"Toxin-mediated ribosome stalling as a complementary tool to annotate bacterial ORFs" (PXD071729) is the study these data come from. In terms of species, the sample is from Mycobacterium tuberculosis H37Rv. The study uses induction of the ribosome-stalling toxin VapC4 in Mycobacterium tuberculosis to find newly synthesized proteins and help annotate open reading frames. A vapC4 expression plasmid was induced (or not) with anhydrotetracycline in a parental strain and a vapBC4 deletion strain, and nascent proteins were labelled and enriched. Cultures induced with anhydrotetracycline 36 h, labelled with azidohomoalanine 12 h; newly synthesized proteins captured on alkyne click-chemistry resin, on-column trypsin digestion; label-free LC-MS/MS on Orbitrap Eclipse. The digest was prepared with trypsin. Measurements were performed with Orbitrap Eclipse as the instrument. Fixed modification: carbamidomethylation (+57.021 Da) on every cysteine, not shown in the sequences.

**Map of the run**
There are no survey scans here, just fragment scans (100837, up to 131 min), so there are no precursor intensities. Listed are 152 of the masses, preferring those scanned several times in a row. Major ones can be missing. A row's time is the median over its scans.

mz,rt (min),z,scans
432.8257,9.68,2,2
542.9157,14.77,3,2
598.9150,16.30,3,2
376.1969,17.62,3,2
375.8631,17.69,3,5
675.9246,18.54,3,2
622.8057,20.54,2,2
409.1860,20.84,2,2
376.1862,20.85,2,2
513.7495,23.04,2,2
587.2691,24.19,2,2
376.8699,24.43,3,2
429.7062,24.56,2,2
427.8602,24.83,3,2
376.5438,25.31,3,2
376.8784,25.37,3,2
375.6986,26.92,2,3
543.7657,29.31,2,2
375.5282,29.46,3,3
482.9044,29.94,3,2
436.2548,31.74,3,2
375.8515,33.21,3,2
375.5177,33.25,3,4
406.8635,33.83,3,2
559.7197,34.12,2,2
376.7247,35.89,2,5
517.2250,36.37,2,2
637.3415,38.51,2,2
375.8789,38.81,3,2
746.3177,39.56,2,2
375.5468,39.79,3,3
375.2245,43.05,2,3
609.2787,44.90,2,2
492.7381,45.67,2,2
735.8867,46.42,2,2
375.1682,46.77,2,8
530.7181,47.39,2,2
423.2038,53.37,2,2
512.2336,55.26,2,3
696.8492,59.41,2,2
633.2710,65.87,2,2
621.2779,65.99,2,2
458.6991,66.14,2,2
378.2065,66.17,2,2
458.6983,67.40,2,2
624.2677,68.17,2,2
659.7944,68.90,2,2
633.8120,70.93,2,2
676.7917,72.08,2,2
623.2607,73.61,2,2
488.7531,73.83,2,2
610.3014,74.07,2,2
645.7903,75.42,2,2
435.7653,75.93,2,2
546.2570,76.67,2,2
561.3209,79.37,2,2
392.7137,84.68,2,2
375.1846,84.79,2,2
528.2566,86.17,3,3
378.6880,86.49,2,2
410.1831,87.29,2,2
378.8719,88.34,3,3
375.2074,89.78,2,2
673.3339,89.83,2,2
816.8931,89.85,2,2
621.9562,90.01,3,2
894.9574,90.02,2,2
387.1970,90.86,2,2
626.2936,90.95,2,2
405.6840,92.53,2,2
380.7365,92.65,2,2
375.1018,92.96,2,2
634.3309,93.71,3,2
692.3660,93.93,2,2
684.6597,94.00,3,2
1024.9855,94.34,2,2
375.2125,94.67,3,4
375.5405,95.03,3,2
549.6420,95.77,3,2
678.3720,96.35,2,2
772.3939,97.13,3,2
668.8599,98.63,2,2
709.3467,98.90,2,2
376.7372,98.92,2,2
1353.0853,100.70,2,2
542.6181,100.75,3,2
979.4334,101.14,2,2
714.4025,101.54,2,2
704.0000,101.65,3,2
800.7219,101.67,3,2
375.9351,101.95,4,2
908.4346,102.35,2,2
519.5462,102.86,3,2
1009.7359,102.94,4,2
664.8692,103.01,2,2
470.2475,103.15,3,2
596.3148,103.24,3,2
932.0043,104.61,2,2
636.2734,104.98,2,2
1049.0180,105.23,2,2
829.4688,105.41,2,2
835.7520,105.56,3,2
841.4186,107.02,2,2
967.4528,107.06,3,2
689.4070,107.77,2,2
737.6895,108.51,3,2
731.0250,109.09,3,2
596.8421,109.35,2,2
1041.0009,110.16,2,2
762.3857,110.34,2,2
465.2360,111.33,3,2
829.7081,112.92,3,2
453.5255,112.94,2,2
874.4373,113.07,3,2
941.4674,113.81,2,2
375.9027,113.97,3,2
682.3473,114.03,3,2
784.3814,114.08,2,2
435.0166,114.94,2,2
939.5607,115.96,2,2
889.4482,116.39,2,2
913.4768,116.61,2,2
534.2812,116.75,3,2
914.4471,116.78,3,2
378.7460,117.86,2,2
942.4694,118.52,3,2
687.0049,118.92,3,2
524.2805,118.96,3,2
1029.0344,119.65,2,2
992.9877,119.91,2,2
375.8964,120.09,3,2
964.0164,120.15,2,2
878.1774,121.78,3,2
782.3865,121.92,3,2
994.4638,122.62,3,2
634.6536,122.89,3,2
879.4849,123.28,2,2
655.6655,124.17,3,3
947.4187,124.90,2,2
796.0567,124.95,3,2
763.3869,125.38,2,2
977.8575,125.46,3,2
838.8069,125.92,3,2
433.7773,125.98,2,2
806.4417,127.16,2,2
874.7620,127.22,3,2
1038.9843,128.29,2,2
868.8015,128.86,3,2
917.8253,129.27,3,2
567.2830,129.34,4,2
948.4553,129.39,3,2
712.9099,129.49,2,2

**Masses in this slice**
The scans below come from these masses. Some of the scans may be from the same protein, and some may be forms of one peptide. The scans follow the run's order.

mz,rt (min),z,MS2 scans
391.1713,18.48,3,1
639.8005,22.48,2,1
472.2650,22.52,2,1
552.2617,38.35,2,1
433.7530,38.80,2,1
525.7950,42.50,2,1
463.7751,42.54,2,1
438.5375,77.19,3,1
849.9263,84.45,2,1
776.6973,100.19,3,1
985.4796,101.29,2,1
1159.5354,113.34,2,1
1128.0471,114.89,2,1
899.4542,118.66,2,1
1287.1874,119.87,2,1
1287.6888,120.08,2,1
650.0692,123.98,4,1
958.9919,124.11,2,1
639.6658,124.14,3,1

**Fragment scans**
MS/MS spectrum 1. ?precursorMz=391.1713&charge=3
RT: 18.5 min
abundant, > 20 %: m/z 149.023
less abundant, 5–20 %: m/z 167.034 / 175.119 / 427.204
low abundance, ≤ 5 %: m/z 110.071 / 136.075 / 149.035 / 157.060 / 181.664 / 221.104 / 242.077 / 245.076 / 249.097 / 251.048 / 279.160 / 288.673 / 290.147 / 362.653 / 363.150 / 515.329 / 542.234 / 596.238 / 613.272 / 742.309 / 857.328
Peptide matches:
1) LGGSDEADHDR, almost certain
From: Protein translocase subunit SecA 2 (secA2, P9WGP3)
Peaks accounted for: 110.071 -> imm H; 175.119 -> y1; 290.147 -> y2; 362.653 -> y6-H2O^2+; 363.150 -> y6-NH3^2+; 427.204 -> y3; 542.234 -> y4; 596.238 -> y5-NH3; 613.272 -> y5; 742.309 -> y6; 857.328 -> y7

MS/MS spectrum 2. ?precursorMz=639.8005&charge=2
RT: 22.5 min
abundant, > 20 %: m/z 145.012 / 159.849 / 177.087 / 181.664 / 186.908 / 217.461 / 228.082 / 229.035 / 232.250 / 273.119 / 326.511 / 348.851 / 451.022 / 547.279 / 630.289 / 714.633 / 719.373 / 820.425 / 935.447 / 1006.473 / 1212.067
Peptide matches:
1) SGQADTATTAEAR, highly likely
From: UPF0073 membrane protein Rv1085c (Rv1085c, P9WFN7)
Peaks accounted for: 273.119 -> b3; 547.279 -> y5; 719.373 -> y7; 820.425 -> y8; 935.447 -> y9; 1006.473 -> y10

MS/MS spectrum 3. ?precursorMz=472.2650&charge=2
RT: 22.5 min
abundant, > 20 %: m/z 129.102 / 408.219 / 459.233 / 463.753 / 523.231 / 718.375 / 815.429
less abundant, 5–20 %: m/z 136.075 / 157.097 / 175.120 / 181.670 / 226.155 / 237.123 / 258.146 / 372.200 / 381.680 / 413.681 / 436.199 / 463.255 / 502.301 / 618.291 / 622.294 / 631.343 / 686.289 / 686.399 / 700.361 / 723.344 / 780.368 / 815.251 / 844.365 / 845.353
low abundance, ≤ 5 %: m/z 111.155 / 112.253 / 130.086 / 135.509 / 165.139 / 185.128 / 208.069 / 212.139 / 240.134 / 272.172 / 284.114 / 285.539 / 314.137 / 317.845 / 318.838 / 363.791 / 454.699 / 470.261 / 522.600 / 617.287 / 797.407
Peptide matches:
1) KPSEVVRE, highly likely
From: Multifunctional non-homologous end joining DNA repair protein LigD (ligD, P9WNV3)
Peaks accounted for: 226.155 -> b2; 314.137 -> int PSE; 408.219 -> y7^2+; 463.753 -> precursor-NH3^2+; 502.301 -> y4; 631.343 -> y5; 700.361 -> y6-H2O; 718.375 -> y6; 815.429 -> y7
Likely also present: VGTYSGGM[Oxidation]R/2 at m/z 472.22, with 157.097 -> b2; 175.120 -> y1; 258.146 -> b3; 436.199 -> y4; 523.231 -> y5; 844.365 -> y8

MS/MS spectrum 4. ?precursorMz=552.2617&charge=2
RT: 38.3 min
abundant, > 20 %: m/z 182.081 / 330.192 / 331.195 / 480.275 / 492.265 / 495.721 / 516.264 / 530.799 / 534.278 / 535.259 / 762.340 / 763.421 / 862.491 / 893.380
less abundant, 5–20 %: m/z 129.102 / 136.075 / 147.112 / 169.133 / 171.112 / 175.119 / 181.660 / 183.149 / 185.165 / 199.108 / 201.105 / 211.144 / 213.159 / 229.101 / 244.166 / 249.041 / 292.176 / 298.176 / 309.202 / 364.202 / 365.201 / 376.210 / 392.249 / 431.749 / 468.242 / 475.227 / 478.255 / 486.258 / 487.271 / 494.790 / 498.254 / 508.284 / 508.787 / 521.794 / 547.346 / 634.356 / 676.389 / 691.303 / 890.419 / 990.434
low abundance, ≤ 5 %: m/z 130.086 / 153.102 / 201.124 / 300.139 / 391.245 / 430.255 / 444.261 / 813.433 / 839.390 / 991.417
Peptide matches:
1) LPMATDENGR, almost certain
From: Protein translocase subunit SecA 2 (secA2, P9WGP3)
Peaks accounted for: 175.119 -> y1; 183.149 -> a2; 211.144 -> b2; 475.227 -> y4; 495.721 -> y9^2+; 691.303 -> y6; 762.340 -> y7; 893.380 -> y8; 990.434 -> y9

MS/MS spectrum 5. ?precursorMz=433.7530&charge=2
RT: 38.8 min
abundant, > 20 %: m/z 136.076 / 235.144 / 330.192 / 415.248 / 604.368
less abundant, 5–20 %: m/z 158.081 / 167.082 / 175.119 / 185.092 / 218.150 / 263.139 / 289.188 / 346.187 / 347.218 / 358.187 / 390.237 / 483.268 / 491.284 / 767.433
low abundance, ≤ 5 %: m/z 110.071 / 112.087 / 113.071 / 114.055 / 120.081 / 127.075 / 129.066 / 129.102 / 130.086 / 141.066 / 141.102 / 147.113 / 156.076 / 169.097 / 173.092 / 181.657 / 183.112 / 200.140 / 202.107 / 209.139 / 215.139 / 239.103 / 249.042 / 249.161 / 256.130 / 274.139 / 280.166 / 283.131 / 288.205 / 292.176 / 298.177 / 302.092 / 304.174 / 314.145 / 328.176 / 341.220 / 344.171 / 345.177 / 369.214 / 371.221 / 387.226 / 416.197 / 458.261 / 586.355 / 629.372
Peptide matches:
1) VYITTAAK, almost certain
From: Protein translocase subunit SecA 2 (secA2, P9WGP3)
Peaks accounted for: 129.102 -> y1-H2O; 130.086 -> y1-NH3; 136.076 -> imm Y; 147.113 -> y1; 200.140 -> y2-H2O; 218.150 -> y2; 235.144 -> a2; 256.130 -> int TTA-H2O; 263.139 -> b2; 274.139 -> int TTA; 289.188 -> y3; 345.177 -> int TTAA; 387.226 -> int ITTA; 390.237 -> y4; 491.284 -> y5; 586.355 -> y6-H2O; 604.368 -> y6; 767.433 -> y7

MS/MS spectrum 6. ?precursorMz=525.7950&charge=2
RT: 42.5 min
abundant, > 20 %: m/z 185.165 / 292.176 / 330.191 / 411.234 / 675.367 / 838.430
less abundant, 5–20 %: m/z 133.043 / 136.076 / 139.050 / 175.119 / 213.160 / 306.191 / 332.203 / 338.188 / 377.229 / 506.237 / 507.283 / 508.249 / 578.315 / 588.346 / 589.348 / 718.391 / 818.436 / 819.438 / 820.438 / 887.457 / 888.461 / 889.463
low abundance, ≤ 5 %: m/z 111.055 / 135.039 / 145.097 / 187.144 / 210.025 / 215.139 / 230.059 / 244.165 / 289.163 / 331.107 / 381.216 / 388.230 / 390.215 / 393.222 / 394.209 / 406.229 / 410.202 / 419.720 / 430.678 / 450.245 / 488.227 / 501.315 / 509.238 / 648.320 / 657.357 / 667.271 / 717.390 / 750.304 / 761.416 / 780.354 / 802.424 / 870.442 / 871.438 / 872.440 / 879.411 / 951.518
Peptide matches:
1) VLYPATGTTK, almost certain
From: Multifunctional non-homologous end joining DNA repair protein LigD (ligD, P9WNV3)
Peaks accounted for: 136.076 -> imm Y; 185.165 -> a2; 213.160 -> b2; 338.188 -> y7^2+; 406.229 -> y4; 419.720 -> y8^2+; 507.283 -> y5; 578.315 -> y6; 657.357 -> y7-H2O; 675.367 -> y7; 838.430 -> y8; 951.518 -> y9

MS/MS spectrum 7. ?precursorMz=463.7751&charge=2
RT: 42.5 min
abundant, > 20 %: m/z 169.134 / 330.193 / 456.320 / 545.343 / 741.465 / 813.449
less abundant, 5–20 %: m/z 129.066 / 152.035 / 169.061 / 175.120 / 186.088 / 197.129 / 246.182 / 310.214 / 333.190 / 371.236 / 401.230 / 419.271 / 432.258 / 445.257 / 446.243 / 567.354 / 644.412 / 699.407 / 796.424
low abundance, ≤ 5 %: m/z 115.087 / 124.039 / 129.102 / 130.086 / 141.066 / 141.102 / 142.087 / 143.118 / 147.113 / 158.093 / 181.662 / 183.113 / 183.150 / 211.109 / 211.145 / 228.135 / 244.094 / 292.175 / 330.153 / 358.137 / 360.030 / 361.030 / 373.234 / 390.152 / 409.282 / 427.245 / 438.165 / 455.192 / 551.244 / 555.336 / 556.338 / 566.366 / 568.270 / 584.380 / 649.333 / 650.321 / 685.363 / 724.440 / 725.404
Peptide matches:
1) GQPVLVGTR, almost certain
From: Protein translocase subunit SecA 2 (secA2, P9WGP3)
Peaks accounted for: 158.093 -> a2; 169.061 -> b2-NH3; 169.134 -> int PV-CO; 175.120 -> y1; 186.088 -> b2; 197.129 -> int PV; 310.214 -> int PVL; 333.190 -> y3; 371.236 -> y7^2+; 409.282 -> int PVLV; 432.258 -> y4; 545.343 -> y5; 567.354 -> int PVLVGT; 644.412 -> y6; 724.440 -> y7-NH3; 741.465 -> y7
Likely also present: INDQPLVK/2 at m/z 463.77, with 147.113 -> y1; 228.135 -> b2; 246.182 -> y2; 456.320 -> y4; 584.380 -> y5; 699.407 -> y6; 813.449 -> y7

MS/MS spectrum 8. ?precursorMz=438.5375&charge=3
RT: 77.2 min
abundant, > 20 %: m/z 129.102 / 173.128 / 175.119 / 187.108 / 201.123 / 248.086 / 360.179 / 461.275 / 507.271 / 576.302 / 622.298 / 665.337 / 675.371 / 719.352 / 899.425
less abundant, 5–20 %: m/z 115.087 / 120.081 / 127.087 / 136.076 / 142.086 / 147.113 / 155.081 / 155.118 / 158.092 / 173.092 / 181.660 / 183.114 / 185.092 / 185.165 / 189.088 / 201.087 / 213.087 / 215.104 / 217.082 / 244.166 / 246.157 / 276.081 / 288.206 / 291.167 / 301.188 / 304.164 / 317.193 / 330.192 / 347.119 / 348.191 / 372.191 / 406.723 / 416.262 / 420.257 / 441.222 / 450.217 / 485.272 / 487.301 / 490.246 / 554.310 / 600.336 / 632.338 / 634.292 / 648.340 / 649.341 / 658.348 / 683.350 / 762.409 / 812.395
Peptide matches:
1) DVAESEELHER, almost certain
From: Protein translocase subunit SecA 2 (secA2, P9WGP3)
Peaks accounted for: 158.092 -> y1-NH3; 175.119 -> y1; 187.108 -> a2; 215.104 -> b2; 304.164 -> y2; 441.222 -> y3; 450.217 -> y7^2+; 554.310 -> y4; 665.337 -> y5-H2O; 683.350 -> y5; 812.395 -> y6; 899.425 -> y7

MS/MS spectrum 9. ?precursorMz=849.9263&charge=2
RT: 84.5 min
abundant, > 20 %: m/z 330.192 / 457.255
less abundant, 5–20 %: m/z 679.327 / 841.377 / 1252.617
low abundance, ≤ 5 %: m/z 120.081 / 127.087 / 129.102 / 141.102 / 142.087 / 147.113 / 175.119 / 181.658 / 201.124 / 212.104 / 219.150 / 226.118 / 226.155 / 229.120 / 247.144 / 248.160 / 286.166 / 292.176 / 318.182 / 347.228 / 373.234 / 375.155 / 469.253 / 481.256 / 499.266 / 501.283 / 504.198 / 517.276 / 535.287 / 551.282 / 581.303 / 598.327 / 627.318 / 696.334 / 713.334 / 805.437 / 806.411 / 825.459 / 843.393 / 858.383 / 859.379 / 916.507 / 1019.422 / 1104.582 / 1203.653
Peptide matches:
1) FVAEPGSGELNPGPATR, highly likely
From: Multifunctional non-homologous end joining DNA repair protein LigD (ligD, P9WNV3)
Peaks accounted for: 120.081 -> imm F; 175.119 -> y1; 219.150 -> a2; 247.144 -> b2; 318.182 -> b3; 501.283 -> y5; 581.303 -> y6-NH3; 598.327 -> y6; 825.459 -> y8

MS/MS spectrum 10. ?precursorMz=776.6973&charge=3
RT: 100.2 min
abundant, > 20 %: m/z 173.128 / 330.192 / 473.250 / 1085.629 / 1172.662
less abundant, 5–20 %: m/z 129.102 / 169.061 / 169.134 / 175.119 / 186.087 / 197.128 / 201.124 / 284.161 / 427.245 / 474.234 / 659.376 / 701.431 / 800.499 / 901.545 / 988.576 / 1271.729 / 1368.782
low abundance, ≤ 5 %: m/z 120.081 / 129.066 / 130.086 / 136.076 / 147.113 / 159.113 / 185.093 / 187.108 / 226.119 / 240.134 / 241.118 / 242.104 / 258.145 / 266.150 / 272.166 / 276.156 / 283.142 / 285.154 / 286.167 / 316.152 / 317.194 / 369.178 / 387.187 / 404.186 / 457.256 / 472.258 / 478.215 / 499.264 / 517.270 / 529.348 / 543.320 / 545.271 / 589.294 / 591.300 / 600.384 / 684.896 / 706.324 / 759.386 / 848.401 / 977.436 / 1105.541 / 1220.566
Peptide matches:
1) SLADVTASAEYDKEAADLSDEK, highly likely
From: Protein translocase subunit SecA 2 (secA2, P9WGP3)
Peaks accounted for: 129.102 -> y1-H2O; 130.086 -> y1-NH3; 136.076 -> imm Y; 147.113 -> y1; 173.128 -> a2; 201.124 -> b2; 258.145 -> y2-H2O; 276.156 -> y2; 369.178 -> b4-H2O; 387.187 -> b4; 478.215 -> y4; 591.300 -> y5; 706.324 -> y6; 848.401 -> y8; 977.436 -> y9; 1105.541 -> y10; 1220.566 -> y11
Likely also present: GQPVSPSTVTALVAAR/2 at m/z 777.44, with 175.119 -> y1; 186.087 -> b2; 283.142 -> b3; 317.194 -> y3; 529.348 -> y5; 600.384 -> y6; 701.431 -> y7; 800.499 -> y8; 901.545 -> y9; 988.576 -> y10; 1085.629 -> y11; 1172.662 -> y12; 1271.729 -> y13; 1368.782 -> y14

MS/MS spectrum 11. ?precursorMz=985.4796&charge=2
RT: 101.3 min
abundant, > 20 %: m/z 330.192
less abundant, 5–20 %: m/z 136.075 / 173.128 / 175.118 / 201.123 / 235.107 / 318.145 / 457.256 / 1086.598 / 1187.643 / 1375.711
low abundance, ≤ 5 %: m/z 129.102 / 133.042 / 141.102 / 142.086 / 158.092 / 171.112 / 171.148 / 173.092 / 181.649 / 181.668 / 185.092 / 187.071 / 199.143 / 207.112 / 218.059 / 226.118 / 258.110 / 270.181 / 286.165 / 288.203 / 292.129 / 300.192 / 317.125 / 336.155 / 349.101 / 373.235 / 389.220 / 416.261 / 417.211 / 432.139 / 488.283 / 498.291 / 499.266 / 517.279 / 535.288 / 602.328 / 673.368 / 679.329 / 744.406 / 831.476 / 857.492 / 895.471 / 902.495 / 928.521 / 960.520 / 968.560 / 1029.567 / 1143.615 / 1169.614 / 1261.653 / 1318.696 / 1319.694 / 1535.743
Peptide matches:
1) YATVCGMTGTALAAGEQLR, almost certain
From: Protein translocase subunit SecA 2 (secA2, P9WGP3)
Peaks accounted for: 133.042 -> imm C(cam); 136.075 -> imm Y; 158.092 -> y1-NH3; 175.118 -> y1; 207.112 -> a2; 235.107 -> b2; 258.110 -> int AGE; 288.203 -> y2; 318.145 -> b3-H2O; 336.155 -> b3; 349.101 -> int CGM; 416.261 -> y3; 417.211 -> b4-H2O; 535.288 -> y11-NH3^2+; 602.328 -> y5; 673.368 -> y6; 744.406 -> y7; 857.492 -> y8; 928.521 -> y9; 1029.567 -> y10; 1086.598 -> y11; 1169.614 -> y12-H2O; 1187.643 -> y12; 1318.696 -> y13; 1319.694 -> y13 13C; 1375.711 -> y14; 1535.743 -> y15

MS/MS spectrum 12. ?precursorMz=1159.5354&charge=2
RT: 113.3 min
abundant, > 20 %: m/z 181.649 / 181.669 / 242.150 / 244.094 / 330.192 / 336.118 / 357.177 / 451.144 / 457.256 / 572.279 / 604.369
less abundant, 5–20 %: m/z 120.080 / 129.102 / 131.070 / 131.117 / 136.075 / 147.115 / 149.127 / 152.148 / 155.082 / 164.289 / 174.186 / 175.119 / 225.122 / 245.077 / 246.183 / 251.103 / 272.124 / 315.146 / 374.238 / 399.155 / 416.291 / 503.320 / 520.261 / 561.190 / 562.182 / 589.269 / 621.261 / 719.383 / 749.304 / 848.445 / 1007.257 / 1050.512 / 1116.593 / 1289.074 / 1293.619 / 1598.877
Peptide matches:
1) IQDYGDVAYGWAMEDTSGIVK, almost certain
From: Mycothione reductase (mtr, P9WHH3)
Peaks accounted for: 129.102 -> y1-H2O; 136.075 -> imm Y; 147.115 -> y1; 225.122 -> b2-NH3; 242.150 -> b2; 246.183 -> y2; 272.124 -> int GDV; 315.146 -> int GWA; 336.118 -> int DYG; 357.177 -> b3; 416.291 -> y4; 451.144 -> int DYGD; 503.320 -> y5; 604.369 -> y6; 719.383 -> y7; 848.445 -> y8; 1050.512 -> y10; 1293.619 -> y12

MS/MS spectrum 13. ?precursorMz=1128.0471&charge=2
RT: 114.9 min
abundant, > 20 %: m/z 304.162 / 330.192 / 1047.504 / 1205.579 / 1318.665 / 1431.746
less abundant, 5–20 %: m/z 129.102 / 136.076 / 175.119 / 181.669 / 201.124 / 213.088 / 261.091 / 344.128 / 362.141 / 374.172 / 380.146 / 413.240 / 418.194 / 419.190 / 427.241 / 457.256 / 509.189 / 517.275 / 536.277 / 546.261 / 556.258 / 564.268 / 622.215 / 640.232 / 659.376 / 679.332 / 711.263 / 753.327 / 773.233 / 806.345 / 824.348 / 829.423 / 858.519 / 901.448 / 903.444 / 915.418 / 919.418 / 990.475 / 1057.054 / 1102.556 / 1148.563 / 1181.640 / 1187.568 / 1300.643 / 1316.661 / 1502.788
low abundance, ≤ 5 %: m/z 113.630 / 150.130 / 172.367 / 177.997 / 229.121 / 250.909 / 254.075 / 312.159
Peptide matches:
1) METYDIAIIGTGSGNSILDER, almost certain
From: Mycothione reductase (mtr, P9WHH3)
Peaks accounted for: 136.076 -> imm Y; 175.119 -> y1; 201.124 -> int SI; 229.121 -> int DI; 261.091 -> b2; 304.162 -> y2; 344.128 -> b3-H2O; 362.141 -> b3; 380.146 -> int TYD; 413.240 -> int DIAI; 419.190 -> y3; 509.189 -> int ETYD; 622.215 -> b5-H2O; 640.232 -> b5; 753.327 -> b6; 806.345 -> b7-H2O; 824.348 -> b7; 903.444 -> y8; 919.418 -> b8-H2O; 990.475 -> y9; 1047.504 -> y10; 1148.563 -> y11; 1187.568 -> y12-H2O; 1205.579 -> y12; 1300.643 -> y13-H2O; 1318.665 -> y13; 1431.746 -> y14; 1502.788 -> y15

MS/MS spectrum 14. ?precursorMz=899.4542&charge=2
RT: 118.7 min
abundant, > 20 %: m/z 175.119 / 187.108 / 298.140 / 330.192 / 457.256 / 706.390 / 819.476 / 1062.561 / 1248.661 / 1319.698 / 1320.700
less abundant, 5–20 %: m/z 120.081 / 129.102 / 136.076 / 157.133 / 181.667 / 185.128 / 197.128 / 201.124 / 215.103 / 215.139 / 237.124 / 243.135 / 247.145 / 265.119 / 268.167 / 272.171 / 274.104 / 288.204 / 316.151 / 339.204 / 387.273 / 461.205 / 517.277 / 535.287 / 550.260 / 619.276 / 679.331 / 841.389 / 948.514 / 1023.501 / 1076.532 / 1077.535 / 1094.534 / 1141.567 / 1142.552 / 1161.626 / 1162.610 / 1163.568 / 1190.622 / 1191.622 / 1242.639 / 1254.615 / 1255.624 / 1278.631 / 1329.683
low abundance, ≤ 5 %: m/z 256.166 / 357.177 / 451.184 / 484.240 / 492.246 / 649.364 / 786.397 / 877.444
Peptide matches:
1) DVTYASVNEIGFDVLR, almost certain
From: Protein translocase subunit SecA 2 (secA2, P9WGP3)
Peaks accounted for: 120.081 -> imm F; 136.076 -> imm Y; 175.119 -> y1; 187.108 -> a2; 201.124 -> int VT; 215.103 -> b2; 215.139 -> int EI-CO; 237.124 -> int TY-CO; 243.135 -> int EI; 265.119 -> int TY; 288.204 -> y2; 298.140 -> b3-H2O; 316.151 -> b3; 357.177 -> int NEI; 387.273 -> y3; 461.205 -> b4-H2O; 619.276 -> b6-H2O; 649.364 -> y5; 706.390 -> y6; 819.476 -> y7; 948.514 -> y8; 1062.561 -> y9; 1161.626 -> y10; 1248.661 -> y11; 1319.698 -> y12; 1320.700 -> y12 13C

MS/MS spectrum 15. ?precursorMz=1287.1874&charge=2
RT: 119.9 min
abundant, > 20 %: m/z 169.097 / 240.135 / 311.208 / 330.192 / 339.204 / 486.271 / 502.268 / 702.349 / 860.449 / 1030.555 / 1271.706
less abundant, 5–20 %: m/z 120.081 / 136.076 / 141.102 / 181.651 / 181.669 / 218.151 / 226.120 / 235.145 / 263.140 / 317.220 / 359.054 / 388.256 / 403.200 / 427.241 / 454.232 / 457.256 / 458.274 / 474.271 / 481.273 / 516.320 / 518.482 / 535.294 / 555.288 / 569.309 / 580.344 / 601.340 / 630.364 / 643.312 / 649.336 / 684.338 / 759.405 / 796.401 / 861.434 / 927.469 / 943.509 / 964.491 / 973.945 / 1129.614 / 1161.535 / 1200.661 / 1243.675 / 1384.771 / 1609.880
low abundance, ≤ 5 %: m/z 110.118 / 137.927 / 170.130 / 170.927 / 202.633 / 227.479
Peptide matches:
1) YVPAAVFTDPQIAAVGLTENQAVAK, almost certain
From: Mycothione reductase (mtr, P9WHH3)
Peaks accounted for: 120.081 -> imm F; 136.076 -> imm Y; 218.151 -> y2; 235.145 -> a2; 240.135 -> int PAA; 263.140 -> b2; 317.220 -> y3; 339.204 -> int PQI; 388.256 -> y4; 454.232 -> int DPQI; 474.271 -> a5; 486.271 -> int PAAVF; 502.268 -> b5; 516.320 -> y5; 580.344 -> int PQIAAV; 601.340 -> b6; 630.364 -> y6; 759.405 -> y7; 860.449 -> y8; 964.491 -> b9; 1030.555 -> y10; 1129.614 -> y11; 1200.661 -> y12; 1271.706 -> y13; 1384.771 -> y14; 1609.880 -> y16

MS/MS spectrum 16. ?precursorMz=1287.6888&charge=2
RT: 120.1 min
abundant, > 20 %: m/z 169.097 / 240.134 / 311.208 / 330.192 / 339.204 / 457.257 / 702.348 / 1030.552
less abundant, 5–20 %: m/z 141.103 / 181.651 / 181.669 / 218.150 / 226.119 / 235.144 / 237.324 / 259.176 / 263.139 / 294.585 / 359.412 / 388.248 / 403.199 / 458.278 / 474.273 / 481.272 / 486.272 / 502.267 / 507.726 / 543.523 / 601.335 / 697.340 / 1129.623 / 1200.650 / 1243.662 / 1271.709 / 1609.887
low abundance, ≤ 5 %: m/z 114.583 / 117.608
Peptide matches:
1) YVPAAVFTDPQIAAVGLTENQAVAK with an M+1 precursor, highly likely
From: Mycothione reductase (mtr, P9WHH3)
Peaks accounted for: 218.150 -> y2; 235.144 -> a2; 240.134 -> int PAA; 263.139 -> b2; 339.204 -> int PQI; 474.273 -> a5; 486.272 -> int PAAVF; 502.267 -> b5; 601.335 -> b6; 1030.552 -> y10; 1129.623 -> y11; 1200.650 -> y12; 1271.709 -> y13; 1609.887 -> y16

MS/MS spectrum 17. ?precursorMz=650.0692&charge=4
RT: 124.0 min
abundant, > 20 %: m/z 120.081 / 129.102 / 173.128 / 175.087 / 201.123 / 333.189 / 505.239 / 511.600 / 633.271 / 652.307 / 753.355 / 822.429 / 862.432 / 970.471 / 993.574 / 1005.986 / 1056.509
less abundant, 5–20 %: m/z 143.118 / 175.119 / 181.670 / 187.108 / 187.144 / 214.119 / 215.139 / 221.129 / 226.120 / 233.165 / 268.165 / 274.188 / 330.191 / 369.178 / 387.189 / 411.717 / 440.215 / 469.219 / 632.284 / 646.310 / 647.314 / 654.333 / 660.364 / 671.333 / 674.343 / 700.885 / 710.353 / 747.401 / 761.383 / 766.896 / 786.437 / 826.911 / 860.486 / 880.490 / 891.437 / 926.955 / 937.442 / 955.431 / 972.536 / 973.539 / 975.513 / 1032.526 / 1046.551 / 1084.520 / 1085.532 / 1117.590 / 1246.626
Against scan 10, this peptide measures about 269.18 Da heavier. The peaks in common include scan 10's b2 and b4. Shifted by that mass: that scan's y4 to 747.401 (y6 here), y5 to 860.486 (y7 here), y6 to 975.513 (y8 here), y8 to 1117.590 (y10 here), y9 to 1246.626 (y11 here).
Peptide matches:
1) SLADVTASAEYDKEAADLSDEKLR, almost certain
From: Protein translocase subunit SecA 2 (secA2, P9WGP3)
Peaks accounted for: 173.128 -> a2; 175.119 -> y1; 201.123 -> b2; 369.178 -> b4-H2O; 387.189 -> b4; 647.314 -> y17^3+; 660.364 -> y5; 747.401 -> y6; 826.911 -> y14^2+; 860.486 -> y7; 891.437 -> y15^2+; 926.955 -> y16^2+; 970.471 -> y17^2+; 975.513 -> y8; 1005.986 -> y18^2+; 1046.551 -> y9; 1056.509 -> y19^2+; 1117.590 -> y10; 1246.626 -> y11

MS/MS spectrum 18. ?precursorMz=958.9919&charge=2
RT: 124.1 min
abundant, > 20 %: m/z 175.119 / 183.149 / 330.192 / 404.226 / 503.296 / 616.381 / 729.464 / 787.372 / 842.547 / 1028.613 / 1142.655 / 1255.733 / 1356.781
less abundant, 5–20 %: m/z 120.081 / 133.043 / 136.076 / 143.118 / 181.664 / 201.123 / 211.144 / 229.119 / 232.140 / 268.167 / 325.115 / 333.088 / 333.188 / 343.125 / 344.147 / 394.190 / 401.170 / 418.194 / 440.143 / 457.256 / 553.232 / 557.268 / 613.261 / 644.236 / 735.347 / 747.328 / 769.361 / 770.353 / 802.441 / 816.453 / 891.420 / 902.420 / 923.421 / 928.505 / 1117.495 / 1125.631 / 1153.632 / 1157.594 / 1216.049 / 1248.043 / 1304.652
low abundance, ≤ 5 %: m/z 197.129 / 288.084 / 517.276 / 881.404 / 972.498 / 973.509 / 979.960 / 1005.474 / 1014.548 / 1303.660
Peptide matches:
1) LDDGCTINADLLLVATGR, almost certain
From: Mycothione reductase (mtr, P9WHH3)
Peaks accounted for: 133.043 -> imm C(cam); 175.119 -> y1; 201.123 -> a2; 229.119 -> b2; 232.140 -> y2; 288.084 -> int DDG; 333.088 -> int DGC; 333.188 -> y3; 344.147 -> b3; 401.170 -> b4; 404.226 -> y4; 503.296 -> y5; 616.381 -> y6; 644.236 -> b6-H2O; 729.464 -> y7; 842.547 -> y8; 1028.613 -> y10; 1125.631 -> y11-NH3; 1142.655 -> y11; 1255.733 -> y12; 1356.781 -> y13

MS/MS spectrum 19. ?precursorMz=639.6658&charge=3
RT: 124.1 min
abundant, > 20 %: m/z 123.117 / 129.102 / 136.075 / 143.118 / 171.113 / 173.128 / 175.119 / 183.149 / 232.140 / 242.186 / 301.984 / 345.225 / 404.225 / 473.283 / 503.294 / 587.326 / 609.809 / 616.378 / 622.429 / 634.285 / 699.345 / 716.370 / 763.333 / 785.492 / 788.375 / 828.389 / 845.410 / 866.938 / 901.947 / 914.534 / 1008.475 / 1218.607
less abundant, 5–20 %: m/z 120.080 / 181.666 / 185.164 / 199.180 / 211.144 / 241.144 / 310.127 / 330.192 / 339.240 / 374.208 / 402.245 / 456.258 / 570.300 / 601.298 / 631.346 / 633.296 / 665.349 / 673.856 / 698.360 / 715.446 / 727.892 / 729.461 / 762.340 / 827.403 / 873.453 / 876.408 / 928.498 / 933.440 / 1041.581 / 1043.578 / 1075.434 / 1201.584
The same neutral mass as scan 18, in a different charge state and at about the same time. The peaks in common include that scan's y1, y2, y4, y5, y6 and y7.
Peptide matches:
1) LDDGCTINADLLLVATGR, highly likely
From: Mycothione reductase (mtr, P9WHH3)
Peaks accounted for: 175.119 -> y1; 232.140 -> y2; 404.225 -> y4; 503.294 -> y5; 616.378 -> y6; 729.461 -> y7; 1075.434 -> b10

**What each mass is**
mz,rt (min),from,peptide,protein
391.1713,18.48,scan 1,LGGSDEADHDR,secA2
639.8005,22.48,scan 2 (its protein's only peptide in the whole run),SGQADTATTAEAR,Rv1085c (rests on one peptide)
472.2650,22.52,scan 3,KPSEVVRE,ligD
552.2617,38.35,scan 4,LPMATDENGR,secA2
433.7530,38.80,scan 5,VYITTAAK,secA2
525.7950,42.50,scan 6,VLYPATGTTK,ligD
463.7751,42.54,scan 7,GQPVLVGTR,secA2
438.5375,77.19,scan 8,DVAESEELHER,secA2
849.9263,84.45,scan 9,FVAEPGSGELNPGPATR,ligD
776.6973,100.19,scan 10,SLADVTASAEYDKEAADLSDEK,secA2
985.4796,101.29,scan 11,YATVCGMTGTALAAGEQLR,secA2
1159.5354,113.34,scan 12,IQDYGDVAYGWAMEDTSGIVK,mtr
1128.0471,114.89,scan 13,METYDIAIIGTGSGNSILDER,mtr
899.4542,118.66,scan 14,DVTYASVNEIGFDVLR,secA2
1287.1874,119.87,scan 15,YVPAAVFTDPQIAAVGLTENQAVAK,mtr
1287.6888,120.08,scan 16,YVPAAVFTDPQIAAVGLTENQAVAK with an M+1 precursor,mtr
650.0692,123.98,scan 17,SLADVTASAEYDKEAADLSDEKLR,secA2
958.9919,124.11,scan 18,LDDGCTINADLLLVATGR,mtr
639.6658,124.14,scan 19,LDDGCTINADLLLVATGR,mtr

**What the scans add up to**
- Scans 1, 4, 5, 7, 8, 10, 11, 14 and 17: 9 peptides of Protein translocase subunit SecA 2 (secA2, P9WGP3). These scans cover residues 61-84, 210-225, 407-425, 450-457, 472-491, 538-548 and 605-614 of its 808 residues.
- Scans 3, 6 and 9: 3 peptides of Multifunctional non-homologous end joining DNA repair protein LigD (ligD, P9WNV3). These scans cover residues 17-26, 117-133 and 752-759 of its 759 residues.
- Scans 12, 13, 15, 16, 18 and 19: 4 peptides of Mycothione reductase (mtr, P9WHH3). These scans cover residues 1-21, 249-266, 344-368 and 376-396 of its 459 residues.